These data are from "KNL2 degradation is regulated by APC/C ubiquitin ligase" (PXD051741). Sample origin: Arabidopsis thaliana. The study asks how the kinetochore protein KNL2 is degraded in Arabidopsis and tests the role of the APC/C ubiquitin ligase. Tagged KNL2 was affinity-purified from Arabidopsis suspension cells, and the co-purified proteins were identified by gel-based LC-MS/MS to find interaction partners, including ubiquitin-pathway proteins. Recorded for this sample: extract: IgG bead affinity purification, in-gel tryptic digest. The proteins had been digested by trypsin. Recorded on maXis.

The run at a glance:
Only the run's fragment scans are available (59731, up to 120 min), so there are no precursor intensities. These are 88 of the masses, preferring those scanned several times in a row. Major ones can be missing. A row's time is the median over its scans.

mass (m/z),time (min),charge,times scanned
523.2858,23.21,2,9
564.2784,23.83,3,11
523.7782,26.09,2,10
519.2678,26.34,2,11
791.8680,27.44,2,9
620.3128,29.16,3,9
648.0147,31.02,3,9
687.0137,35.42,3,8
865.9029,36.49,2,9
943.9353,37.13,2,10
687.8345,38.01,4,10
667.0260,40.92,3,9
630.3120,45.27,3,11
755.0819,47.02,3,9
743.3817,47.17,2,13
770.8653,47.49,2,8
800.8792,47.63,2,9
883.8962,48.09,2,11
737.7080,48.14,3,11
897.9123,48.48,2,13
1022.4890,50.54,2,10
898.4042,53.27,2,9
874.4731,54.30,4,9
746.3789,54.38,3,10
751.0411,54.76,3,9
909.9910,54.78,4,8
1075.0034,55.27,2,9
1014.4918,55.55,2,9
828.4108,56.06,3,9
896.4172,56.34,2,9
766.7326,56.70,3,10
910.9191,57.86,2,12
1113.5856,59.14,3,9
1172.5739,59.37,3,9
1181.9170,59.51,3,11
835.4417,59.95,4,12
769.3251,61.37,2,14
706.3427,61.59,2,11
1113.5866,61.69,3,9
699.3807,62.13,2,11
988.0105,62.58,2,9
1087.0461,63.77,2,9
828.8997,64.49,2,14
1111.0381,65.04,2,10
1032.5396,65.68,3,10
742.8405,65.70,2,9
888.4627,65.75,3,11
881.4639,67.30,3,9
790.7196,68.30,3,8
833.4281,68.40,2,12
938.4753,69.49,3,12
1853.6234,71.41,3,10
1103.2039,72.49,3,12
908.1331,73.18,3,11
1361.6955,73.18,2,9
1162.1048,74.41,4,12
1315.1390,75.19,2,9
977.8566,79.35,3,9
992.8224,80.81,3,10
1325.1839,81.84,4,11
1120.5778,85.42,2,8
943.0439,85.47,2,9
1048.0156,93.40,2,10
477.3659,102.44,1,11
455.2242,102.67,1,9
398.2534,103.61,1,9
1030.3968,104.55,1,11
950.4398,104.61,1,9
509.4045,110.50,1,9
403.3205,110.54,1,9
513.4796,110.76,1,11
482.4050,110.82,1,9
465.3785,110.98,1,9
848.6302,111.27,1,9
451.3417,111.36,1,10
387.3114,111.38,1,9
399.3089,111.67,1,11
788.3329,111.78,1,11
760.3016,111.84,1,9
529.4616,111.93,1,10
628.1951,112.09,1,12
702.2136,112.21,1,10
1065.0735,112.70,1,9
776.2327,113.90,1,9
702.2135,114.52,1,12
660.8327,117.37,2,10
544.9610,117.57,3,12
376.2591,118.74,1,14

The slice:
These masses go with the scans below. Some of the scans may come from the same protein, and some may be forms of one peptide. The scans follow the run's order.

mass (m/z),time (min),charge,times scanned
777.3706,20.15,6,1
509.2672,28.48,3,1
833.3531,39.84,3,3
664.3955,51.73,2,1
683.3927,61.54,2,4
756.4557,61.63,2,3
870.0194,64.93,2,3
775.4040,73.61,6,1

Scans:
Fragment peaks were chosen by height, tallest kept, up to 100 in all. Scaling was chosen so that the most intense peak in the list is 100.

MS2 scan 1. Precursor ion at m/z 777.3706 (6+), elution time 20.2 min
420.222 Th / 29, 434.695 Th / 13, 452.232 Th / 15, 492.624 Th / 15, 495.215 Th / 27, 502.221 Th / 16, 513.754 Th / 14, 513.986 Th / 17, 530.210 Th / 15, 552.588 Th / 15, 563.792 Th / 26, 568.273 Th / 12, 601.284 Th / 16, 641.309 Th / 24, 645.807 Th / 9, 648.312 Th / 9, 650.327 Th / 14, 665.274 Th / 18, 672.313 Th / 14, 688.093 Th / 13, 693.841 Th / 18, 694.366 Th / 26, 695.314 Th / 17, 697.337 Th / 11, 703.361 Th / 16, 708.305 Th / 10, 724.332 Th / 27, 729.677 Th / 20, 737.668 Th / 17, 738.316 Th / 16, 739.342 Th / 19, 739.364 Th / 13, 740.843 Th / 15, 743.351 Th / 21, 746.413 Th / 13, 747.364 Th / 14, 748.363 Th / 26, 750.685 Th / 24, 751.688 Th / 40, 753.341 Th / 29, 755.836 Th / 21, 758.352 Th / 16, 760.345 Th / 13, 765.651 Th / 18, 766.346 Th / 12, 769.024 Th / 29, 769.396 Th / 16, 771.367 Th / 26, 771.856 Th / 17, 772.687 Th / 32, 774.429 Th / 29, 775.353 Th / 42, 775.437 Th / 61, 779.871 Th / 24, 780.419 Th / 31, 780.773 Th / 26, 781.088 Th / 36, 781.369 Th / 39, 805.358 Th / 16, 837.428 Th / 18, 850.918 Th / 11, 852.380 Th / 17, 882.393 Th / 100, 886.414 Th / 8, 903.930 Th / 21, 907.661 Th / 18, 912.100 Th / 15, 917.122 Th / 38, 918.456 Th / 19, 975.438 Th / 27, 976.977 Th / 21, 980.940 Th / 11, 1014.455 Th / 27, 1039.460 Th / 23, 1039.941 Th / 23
Ions assigned: y9 2+ 513.754; y12 2+ 650.327; y13 2+ 693.841; y19 2+ 976.977; y25 3+ 917.122; b4 502.221; b6 758.352; b7 886.414; b8 1014.455; y12-H2O 2+ 641.309; b7-H2O 2+ 434.695
Best match: RSEEQQQQQQQQQQQQQQQQRPPPSSTSSSVADNNRPPSR (0.60)
Source protein: Protein VAC14 homolog (VAC14, Q9ZU97), if the peptide is right

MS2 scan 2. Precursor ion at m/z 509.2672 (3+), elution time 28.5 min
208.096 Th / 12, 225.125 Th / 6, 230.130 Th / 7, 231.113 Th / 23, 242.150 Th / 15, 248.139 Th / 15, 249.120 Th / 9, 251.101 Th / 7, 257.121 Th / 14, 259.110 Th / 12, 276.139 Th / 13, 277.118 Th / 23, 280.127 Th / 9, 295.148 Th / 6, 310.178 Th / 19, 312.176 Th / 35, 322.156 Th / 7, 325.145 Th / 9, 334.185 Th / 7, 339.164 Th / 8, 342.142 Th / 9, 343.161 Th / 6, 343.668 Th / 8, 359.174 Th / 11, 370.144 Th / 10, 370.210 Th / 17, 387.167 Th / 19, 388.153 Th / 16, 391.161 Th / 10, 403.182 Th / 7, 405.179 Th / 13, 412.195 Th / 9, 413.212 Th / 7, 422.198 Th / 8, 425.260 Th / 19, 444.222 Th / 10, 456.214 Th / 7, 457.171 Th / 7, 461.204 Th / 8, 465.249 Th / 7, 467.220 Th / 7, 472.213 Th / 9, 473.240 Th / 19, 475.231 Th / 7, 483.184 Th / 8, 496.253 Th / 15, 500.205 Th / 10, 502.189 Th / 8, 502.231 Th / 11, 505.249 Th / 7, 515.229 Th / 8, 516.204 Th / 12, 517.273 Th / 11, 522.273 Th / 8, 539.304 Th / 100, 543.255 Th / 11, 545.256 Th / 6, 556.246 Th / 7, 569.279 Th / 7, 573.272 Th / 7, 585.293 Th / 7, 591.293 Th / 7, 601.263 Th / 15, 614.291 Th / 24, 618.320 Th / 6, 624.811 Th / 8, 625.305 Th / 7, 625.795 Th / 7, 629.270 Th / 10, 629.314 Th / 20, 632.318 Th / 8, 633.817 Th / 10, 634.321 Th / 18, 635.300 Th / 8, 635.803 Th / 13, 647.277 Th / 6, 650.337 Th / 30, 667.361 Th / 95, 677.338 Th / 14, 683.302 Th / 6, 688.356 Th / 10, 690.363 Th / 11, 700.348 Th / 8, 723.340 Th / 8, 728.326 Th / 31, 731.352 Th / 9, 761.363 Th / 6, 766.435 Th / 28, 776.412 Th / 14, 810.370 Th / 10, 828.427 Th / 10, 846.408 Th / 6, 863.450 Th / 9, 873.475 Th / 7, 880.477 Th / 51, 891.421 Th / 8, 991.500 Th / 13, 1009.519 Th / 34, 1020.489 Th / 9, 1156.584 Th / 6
Ions assigned: y2 312.176; y3 425.260; y4 539.304; y5 667.361; y5 2+ 334.185; y6 766.435; y7 880.477; y8 1009.519; y9 1156.584; b2 242.150; b3 370.210; b4 517.273; y2-NH3 295.148; y4-NH3 522.273; y5-NH3 650.337; y7-NH3 863.450; y8-H2O 991.500; y8-H2O 2+ 496.253; y10-H2O 2+ 633.817; y10-NH3 2+ 634.321; b2-NH3 225.125; internal ENV 343.161; internal QFE-H2O 387.167; internal FEN 391.161; internal QFE 405.179
Best match: LQQFENVQNLHR (0.99)
Source protein: Protein VAC14 homolog (VAC14, Q9ZU97)

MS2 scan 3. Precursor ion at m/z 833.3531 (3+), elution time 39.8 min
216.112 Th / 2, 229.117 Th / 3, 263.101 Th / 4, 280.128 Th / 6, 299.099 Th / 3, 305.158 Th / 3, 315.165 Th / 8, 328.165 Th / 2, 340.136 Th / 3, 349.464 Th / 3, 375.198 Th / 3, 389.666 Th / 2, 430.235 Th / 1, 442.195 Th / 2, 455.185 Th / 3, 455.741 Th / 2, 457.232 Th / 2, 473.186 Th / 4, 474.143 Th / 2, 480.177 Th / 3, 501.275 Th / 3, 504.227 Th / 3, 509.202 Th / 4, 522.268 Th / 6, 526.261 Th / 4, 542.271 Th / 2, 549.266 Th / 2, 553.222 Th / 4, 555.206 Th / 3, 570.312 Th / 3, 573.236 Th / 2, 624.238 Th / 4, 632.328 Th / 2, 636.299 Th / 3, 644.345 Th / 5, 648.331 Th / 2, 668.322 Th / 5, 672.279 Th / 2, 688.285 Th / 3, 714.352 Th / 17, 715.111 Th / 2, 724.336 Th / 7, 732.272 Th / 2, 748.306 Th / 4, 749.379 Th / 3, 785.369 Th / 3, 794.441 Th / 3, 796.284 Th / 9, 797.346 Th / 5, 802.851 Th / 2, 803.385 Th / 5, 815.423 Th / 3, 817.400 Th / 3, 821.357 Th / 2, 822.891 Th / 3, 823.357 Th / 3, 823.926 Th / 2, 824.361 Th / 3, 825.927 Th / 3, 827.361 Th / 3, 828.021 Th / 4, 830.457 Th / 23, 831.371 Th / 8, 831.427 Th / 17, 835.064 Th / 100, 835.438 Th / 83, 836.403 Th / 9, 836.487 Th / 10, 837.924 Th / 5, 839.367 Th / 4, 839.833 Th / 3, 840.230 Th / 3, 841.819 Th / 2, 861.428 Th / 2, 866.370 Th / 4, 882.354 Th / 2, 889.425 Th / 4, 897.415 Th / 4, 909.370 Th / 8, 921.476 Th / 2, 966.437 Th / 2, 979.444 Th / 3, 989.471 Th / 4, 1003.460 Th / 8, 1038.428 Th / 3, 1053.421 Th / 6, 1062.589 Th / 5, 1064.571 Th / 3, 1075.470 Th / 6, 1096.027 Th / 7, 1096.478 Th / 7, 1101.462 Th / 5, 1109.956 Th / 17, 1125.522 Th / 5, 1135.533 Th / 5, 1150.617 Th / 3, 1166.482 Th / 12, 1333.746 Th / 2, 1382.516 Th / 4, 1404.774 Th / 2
Ions assigned: y2 280.128; y8 889.425; y9 1003.460; b4 509.202; b5 624.238; b7 796.284; b8 909.370; b8 2+ 455.185; b9 1038.428; b12 1382.516; b13 2+ 748.306; b19 2+ 1053.421; b20 2+ 1109.956; y2-NH3 263.101; y7-NH3 785.369; b15-H2O 2+ 839.833; b20-NH3 2+ 1101.462; p-H2O 3+ 827.361
Best match: HQNEDGDLEDDNINSSHQGINF (0.90)
Source protein: Protein VAC14 homolog (VAC14, Q9ZU97)

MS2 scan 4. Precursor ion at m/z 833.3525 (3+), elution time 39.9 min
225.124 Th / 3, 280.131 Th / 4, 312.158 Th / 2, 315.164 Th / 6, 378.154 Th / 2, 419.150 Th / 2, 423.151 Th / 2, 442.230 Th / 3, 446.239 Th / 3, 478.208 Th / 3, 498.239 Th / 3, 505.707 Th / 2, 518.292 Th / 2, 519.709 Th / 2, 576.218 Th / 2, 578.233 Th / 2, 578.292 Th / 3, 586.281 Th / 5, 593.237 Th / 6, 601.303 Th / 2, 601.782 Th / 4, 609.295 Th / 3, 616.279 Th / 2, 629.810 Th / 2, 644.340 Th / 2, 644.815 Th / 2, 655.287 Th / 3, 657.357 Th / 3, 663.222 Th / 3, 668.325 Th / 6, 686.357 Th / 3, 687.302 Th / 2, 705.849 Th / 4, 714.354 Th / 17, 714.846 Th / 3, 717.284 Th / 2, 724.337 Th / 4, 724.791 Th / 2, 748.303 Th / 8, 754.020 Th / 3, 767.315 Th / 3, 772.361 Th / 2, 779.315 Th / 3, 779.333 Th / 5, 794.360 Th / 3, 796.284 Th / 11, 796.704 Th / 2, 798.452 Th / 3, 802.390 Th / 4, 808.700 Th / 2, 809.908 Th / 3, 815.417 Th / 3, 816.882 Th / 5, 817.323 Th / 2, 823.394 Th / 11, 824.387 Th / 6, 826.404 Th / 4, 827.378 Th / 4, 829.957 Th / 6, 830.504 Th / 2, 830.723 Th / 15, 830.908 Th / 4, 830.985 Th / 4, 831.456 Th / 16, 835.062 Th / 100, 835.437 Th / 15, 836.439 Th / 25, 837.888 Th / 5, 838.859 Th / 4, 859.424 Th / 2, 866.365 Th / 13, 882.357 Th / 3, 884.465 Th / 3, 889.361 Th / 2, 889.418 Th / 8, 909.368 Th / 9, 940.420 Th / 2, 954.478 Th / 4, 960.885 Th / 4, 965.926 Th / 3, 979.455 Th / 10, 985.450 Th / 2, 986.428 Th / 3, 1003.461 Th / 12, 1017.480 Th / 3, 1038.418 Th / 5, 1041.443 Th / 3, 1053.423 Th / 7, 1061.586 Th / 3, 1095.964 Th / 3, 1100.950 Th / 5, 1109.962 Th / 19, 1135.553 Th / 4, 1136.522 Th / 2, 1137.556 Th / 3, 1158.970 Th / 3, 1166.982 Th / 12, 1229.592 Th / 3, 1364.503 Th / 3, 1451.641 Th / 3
Same precursor as scan 3 and at about the same time. The peaks in common include that scan's b8, b9, b13 2+, b19 2+, b20 2+, y2, y8 and y9.
Ions assigned: y2 280.131; y5 578.292; y7 802.390; y8 889.418; y9 1003.461; b7 796.284; b8 909.368; b9 1038.418; b9 2+ 519.709; b13 2+ 748.303; b17 2+ 960.885; b19 2+ 1053.423; b20 2+ 1109.962; b21 2+ 1166.982; y9-H2O 985.450; y9-NH3 986.428; b12-H2O 1364.503; b20-H2O 2+ 1100.950; internal INS 315.164
Best match: HQNEDGDLEDDNINSSHQGINF (0.90)
Source protein: Protein VAC14 homolog (VAC14, Q9ZU97)

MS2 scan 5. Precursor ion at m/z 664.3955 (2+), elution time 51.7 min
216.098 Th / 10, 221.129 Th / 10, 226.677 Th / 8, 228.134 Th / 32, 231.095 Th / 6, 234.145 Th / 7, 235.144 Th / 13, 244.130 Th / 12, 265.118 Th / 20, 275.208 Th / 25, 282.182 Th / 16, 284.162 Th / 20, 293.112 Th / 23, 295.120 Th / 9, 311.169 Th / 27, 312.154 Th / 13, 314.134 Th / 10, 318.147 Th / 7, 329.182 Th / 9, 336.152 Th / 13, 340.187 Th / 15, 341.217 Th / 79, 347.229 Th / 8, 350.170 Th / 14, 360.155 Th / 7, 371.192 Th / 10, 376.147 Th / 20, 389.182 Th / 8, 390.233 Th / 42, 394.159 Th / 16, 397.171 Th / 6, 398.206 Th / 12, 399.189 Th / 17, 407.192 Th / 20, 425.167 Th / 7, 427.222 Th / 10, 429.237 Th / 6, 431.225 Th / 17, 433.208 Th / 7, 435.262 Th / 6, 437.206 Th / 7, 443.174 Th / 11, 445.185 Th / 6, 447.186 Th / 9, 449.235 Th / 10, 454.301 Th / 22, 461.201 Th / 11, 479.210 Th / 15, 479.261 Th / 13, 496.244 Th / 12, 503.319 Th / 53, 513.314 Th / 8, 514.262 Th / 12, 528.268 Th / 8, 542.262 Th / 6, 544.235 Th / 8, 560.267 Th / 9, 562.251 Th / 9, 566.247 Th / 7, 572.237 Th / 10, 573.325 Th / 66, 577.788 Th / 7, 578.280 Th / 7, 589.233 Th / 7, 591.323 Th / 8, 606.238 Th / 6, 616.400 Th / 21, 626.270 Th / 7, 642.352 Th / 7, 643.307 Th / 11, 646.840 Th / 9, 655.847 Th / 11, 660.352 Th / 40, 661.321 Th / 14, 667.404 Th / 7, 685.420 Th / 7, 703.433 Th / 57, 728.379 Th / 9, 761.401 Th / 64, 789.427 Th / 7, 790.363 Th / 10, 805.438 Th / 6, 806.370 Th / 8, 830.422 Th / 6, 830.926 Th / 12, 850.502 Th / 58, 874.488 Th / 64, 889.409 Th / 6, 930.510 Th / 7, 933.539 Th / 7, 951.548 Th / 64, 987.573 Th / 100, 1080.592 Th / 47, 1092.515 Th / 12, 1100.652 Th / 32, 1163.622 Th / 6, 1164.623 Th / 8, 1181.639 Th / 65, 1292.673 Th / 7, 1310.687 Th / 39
Ions assigned: y2 234.145; y3 347.229; y5 573.325; y6 660.352; y7 761.401; y8 874.488; y9 987.573; y10 1100.652; b2 228.134; b3 341.217; b4 454.301; y6-H2O 642.352; y8-NH3 2+ 429.237; internal SPE 314.134; internal PEL 340.187; internal SPEL 427.222
Best match: NLILLTSPELSK (0.99)
Source protein: Protein VAC14 homolog (VAC14, Q9ZU97)

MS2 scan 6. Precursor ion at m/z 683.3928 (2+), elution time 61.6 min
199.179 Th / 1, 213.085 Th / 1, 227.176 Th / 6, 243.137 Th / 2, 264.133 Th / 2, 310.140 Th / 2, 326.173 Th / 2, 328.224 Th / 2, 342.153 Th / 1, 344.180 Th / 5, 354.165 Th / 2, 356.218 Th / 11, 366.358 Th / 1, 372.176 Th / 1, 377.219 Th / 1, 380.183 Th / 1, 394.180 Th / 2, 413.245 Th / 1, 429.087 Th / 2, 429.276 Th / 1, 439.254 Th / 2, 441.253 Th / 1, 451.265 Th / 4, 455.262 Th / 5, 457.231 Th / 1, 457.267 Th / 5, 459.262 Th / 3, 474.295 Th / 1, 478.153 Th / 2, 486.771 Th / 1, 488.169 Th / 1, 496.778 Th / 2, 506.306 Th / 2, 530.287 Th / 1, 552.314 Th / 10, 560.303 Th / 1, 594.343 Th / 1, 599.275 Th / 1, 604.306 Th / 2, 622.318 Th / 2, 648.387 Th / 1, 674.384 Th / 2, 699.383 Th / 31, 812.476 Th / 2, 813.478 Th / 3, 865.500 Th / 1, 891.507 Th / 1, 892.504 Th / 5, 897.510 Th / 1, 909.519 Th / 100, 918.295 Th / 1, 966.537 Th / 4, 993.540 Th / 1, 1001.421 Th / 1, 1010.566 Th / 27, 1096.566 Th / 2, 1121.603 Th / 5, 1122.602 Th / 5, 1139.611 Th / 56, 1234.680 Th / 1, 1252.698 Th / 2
Ions assigned: y3 451.265; y4 552.314; y5 699.383; y6 812.476; y7 909.519; y7 2+ 455.262; y8 1010.566; y9 1139.611; y10 1252.698; b2 227.176; b3 356.218; b4 457.267; y7-H2O 891.507; y8-NH3 993.540; y8-H2O 2+ 496.778; y9-H2O 1121.603; y10-H2O 1234.680; b4-H2O 439.254; b8-H2O 897.510; a2 199.179; a3 328.224; p-H2O 2+ 674.384; internal LET-H2O 326.173; internal LET 344.180; internal TPIF 459.262; y9-H2O isotope 1122.602
Best match: LLETPIFTYLR (0.99)
Source protein: Protein VAC14 homolog (VAC14, Q9ZU97)

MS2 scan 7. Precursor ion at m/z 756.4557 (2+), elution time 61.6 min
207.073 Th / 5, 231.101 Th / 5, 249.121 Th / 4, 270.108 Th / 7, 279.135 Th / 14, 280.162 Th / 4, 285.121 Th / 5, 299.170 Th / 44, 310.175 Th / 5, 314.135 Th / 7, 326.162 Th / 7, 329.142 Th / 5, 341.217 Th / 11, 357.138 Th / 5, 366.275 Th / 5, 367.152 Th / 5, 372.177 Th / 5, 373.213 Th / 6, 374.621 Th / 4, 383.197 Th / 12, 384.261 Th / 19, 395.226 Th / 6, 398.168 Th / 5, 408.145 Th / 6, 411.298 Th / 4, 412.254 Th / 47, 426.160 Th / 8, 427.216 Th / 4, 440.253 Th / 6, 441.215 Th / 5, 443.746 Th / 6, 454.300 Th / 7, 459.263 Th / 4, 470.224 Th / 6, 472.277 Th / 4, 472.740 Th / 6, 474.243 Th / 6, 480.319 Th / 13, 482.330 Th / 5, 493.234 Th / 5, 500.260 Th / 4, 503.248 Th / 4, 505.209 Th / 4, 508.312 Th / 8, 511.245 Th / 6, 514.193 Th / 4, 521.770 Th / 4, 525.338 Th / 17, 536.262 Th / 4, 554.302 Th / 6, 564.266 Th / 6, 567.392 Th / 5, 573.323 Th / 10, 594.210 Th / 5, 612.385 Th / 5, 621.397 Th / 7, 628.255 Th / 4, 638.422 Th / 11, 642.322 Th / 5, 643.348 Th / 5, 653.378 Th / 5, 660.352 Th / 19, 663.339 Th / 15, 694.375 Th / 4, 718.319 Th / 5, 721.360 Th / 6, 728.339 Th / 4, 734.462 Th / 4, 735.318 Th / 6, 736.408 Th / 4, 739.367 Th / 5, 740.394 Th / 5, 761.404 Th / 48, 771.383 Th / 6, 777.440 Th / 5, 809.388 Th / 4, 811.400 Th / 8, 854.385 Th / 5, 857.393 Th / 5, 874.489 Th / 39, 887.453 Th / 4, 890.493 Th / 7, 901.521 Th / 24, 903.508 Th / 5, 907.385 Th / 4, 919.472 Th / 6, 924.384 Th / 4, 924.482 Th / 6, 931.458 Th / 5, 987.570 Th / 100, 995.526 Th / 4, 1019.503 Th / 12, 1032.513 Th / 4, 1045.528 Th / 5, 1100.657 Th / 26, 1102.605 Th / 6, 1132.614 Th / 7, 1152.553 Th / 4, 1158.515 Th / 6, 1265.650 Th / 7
Relative to scan 5, the neutral mass is about 184.12 Da heavier. The peaks in common include that scan's y5, y6, y7, y8, y9 and y10. Shifted by that mass: that scan's b2 to 412.254 (b4 here), b3 to 525.338 (b5 here), b4 to 638.422 (b6 here).
Ions assigned: y5 573.323; y6 660.352; y7 761.404; y8 874.489; y9 987.570; y10 1100.657; b3 299.170; b4 412.254; b5 525.338; b6 638.422; b4-NH3 395.226; b5-NH3 508.312; b6-NH3 621.397; a4 384.261; internal SPE 314.135; internal LNL 341.217; internal SPEL 427.216; internal LNLI 454.300
Best match: ALNLILLTSPELSK (0.99)
Source protein: Protein VAC14 homolog (VAC14, Q9ZU97)

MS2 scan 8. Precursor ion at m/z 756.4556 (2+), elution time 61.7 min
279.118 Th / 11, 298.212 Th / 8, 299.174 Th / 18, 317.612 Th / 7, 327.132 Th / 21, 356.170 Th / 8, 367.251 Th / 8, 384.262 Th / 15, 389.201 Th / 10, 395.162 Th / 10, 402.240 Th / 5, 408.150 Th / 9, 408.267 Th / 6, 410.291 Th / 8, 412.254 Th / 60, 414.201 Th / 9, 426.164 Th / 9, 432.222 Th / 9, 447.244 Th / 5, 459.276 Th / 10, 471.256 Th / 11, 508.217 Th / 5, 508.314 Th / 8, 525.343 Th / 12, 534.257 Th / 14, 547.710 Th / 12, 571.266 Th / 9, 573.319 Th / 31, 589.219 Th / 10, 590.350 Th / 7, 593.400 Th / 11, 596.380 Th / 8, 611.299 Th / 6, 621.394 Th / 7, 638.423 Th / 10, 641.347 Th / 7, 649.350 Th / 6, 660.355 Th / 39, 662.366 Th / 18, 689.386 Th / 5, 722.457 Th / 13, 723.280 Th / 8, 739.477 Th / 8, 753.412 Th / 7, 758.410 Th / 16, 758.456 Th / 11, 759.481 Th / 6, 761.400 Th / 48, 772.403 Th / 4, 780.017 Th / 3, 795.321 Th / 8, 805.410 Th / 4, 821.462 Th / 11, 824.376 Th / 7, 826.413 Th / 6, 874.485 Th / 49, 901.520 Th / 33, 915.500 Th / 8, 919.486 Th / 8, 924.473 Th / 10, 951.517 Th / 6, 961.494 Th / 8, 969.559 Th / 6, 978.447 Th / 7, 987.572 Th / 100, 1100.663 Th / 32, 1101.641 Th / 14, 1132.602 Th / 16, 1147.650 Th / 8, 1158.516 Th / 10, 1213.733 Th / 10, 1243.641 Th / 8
Same precursor as scan 7 and at about the same time. Shared peaks include scan 7's b5, b6, y5, y6, y7, y8, y9 and y10.
Ions assigned: y5 573.319; y6 660.355; y7 761.400; y8 874.485; y9 987.572; y10 1100.663; y11 1213.733; b3 299.174; b4 412.254; b5 525.343; b6 638.423; y9-H2O 969.559; b5-NH3 508.314; b6-NH3 621.394; b11-H2O 1147.650; a4 384.262
Best match: ALNLILLTSPELSK (0.99)
Source protein: Protein VAC14 homolog (VAC14, Q9ZU97)

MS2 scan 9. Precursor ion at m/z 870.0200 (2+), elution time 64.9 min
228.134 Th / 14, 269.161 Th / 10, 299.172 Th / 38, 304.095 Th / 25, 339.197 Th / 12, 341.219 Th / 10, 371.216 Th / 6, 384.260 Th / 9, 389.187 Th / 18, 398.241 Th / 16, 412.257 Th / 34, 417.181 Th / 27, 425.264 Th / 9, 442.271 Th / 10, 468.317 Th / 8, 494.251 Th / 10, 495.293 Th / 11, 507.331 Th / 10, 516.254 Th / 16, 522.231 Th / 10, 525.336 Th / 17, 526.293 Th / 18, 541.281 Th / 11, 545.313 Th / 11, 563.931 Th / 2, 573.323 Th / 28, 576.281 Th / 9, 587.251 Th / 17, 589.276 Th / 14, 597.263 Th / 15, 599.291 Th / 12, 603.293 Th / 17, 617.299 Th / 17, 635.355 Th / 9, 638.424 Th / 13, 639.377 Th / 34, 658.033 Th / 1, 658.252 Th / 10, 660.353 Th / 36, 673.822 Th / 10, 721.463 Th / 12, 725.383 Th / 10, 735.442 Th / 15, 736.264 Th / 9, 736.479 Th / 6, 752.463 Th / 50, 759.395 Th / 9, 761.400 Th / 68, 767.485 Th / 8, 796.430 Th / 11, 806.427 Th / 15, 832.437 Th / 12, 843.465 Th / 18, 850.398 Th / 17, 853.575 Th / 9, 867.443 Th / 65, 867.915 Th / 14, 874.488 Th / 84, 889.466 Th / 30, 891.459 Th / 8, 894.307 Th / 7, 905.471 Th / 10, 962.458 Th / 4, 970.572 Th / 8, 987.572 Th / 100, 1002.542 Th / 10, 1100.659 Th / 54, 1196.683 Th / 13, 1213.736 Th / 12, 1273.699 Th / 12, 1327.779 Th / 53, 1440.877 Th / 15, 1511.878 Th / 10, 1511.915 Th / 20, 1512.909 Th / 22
Relative to scan 7, this peptide measures about 227.13 Da heavier. The peaks in common include scan 7's y5, y6, y7, y8, y9 and y10. Shifted by that mass: that scan's b3 to 526.293 (b5 here), b4 to 639.377 (b6 here), b5 to 752.463 (b7 here).
Ions assigned: y5 573.323; y6 660.353; y7 761.400; y8 874.488; y9 987.572; y10 1100.659; y11 1213.736; y12 1327.779; y13 1440.877; y14 1511.915; b2 228.134; b3 299.172; b4 412.257; b5 526.293; b6 639.377; b7 752.463; b7-NH3 735.442; a4 384.260; internal LNL 341.219; y14 isotope 1512.909
Best match: VQALNLILLTSPELSK (0.99)
Source protein: Protein VAC14 homolog (VAC14, Q9ZU97)

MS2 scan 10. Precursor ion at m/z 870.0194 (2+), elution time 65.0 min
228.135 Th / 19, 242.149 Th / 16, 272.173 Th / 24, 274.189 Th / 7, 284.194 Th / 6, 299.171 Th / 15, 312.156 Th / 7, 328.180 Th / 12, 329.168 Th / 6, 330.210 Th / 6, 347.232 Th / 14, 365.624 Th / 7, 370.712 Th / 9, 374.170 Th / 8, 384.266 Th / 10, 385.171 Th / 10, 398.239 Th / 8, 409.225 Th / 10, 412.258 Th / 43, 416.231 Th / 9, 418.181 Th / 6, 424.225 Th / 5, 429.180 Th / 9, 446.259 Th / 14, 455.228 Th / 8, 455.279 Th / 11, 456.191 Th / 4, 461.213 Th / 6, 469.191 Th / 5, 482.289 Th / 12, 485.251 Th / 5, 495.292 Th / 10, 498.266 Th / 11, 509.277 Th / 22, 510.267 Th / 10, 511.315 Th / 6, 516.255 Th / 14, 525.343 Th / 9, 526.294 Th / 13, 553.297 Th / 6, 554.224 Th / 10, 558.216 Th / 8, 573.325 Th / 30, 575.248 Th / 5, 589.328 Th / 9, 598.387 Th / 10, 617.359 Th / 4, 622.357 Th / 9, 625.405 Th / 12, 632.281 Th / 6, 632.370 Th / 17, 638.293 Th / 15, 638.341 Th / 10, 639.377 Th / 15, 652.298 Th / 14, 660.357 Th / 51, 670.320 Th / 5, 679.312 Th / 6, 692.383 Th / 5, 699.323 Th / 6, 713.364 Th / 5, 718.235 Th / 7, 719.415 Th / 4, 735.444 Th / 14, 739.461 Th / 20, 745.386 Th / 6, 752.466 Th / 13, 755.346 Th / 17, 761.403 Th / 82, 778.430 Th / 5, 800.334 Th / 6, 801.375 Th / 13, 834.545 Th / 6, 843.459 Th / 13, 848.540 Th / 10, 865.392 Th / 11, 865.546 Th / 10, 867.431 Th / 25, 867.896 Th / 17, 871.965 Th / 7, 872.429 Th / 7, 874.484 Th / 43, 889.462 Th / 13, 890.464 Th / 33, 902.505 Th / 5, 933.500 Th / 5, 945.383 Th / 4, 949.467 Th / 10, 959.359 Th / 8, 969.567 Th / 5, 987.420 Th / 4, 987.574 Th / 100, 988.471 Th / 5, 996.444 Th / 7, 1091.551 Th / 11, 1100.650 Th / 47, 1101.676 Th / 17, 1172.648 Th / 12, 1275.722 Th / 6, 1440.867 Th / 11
Same precursor as scan 9 and at about the same time. Recurring here: that scan's b7, y5, y6, y7, y8, y9, y10 and y13.
Ions assigned: y3 347.232; y5 573.325; y6 660.357; y7 761.403; y8 874.484; y9 987.574; y10 1100.650; y13 1440.867; b2 228.135; b3 299.171; b4 412.258; b5 526.294; b6 639.377; b7 752.466; b8 865.546; y9-H2O 969.567; b5-NH3 509.277; b6-NH3 622.357; b7-NH3 735.444
Best match: VQALNLILLTSPELSK (0.99)
Source protein: Protein VAC14 homolog (VAC14, Q9ZU97)

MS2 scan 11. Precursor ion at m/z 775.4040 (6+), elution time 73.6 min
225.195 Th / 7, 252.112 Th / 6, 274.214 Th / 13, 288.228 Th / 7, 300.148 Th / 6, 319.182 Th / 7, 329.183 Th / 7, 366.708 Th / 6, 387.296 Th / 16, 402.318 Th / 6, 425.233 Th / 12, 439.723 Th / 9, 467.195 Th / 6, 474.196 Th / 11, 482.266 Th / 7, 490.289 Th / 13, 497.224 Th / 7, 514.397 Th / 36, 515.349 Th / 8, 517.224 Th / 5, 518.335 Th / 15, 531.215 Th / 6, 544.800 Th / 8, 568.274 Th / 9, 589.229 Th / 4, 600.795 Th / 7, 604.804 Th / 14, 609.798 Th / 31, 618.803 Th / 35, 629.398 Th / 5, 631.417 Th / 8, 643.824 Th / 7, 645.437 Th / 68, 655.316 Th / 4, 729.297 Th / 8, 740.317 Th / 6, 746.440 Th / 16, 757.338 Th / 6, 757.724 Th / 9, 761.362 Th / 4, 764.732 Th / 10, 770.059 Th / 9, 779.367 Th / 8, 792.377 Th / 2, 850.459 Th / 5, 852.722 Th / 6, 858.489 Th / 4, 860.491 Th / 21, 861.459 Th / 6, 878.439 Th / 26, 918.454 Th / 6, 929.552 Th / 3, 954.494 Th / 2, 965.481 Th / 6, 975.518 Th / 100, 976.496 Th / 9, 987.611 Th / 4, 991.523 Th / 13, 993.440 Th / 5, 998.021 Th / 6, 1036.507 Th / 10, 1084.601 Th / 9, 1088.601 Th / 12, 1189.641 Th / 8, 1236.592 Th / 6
Ions assigned: -
Best match: unknown

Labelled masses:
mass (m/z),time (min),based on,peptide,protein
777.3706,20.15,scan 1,RSEEQQQQQQQQQQQQQQQQRPPPSSTSSSVADNNRPPSR (uncertain),"VAC14, if the peptide is right"
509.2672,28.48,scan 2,LQQFENVQNLHR,VAC14
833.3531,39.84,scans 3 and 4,HQNEDGDLEDDNINSSHQGINF,VAC14
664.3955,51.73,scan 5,NLILLTSPELSK,VAC14
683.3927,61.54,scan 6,LLETPIFTYLR,VAC14
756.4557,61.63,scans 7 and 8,ALNLILLTSPELSK,VAC14
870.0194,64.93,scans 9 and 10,VQALNLILLTSPELSK,VAC14
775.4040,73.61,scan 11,unassigned,-

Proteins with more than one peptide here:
- Scans 2, 3, 4, 5, 6, 7, 8, 9 and 10: 6 peptides of Protein VAC14 homolog (VAC14, Q9ZU97). These scans cover residues 472-487, 558-568, 633-654 and 658-669 of its 743 residues. Scan 1 may belong here too.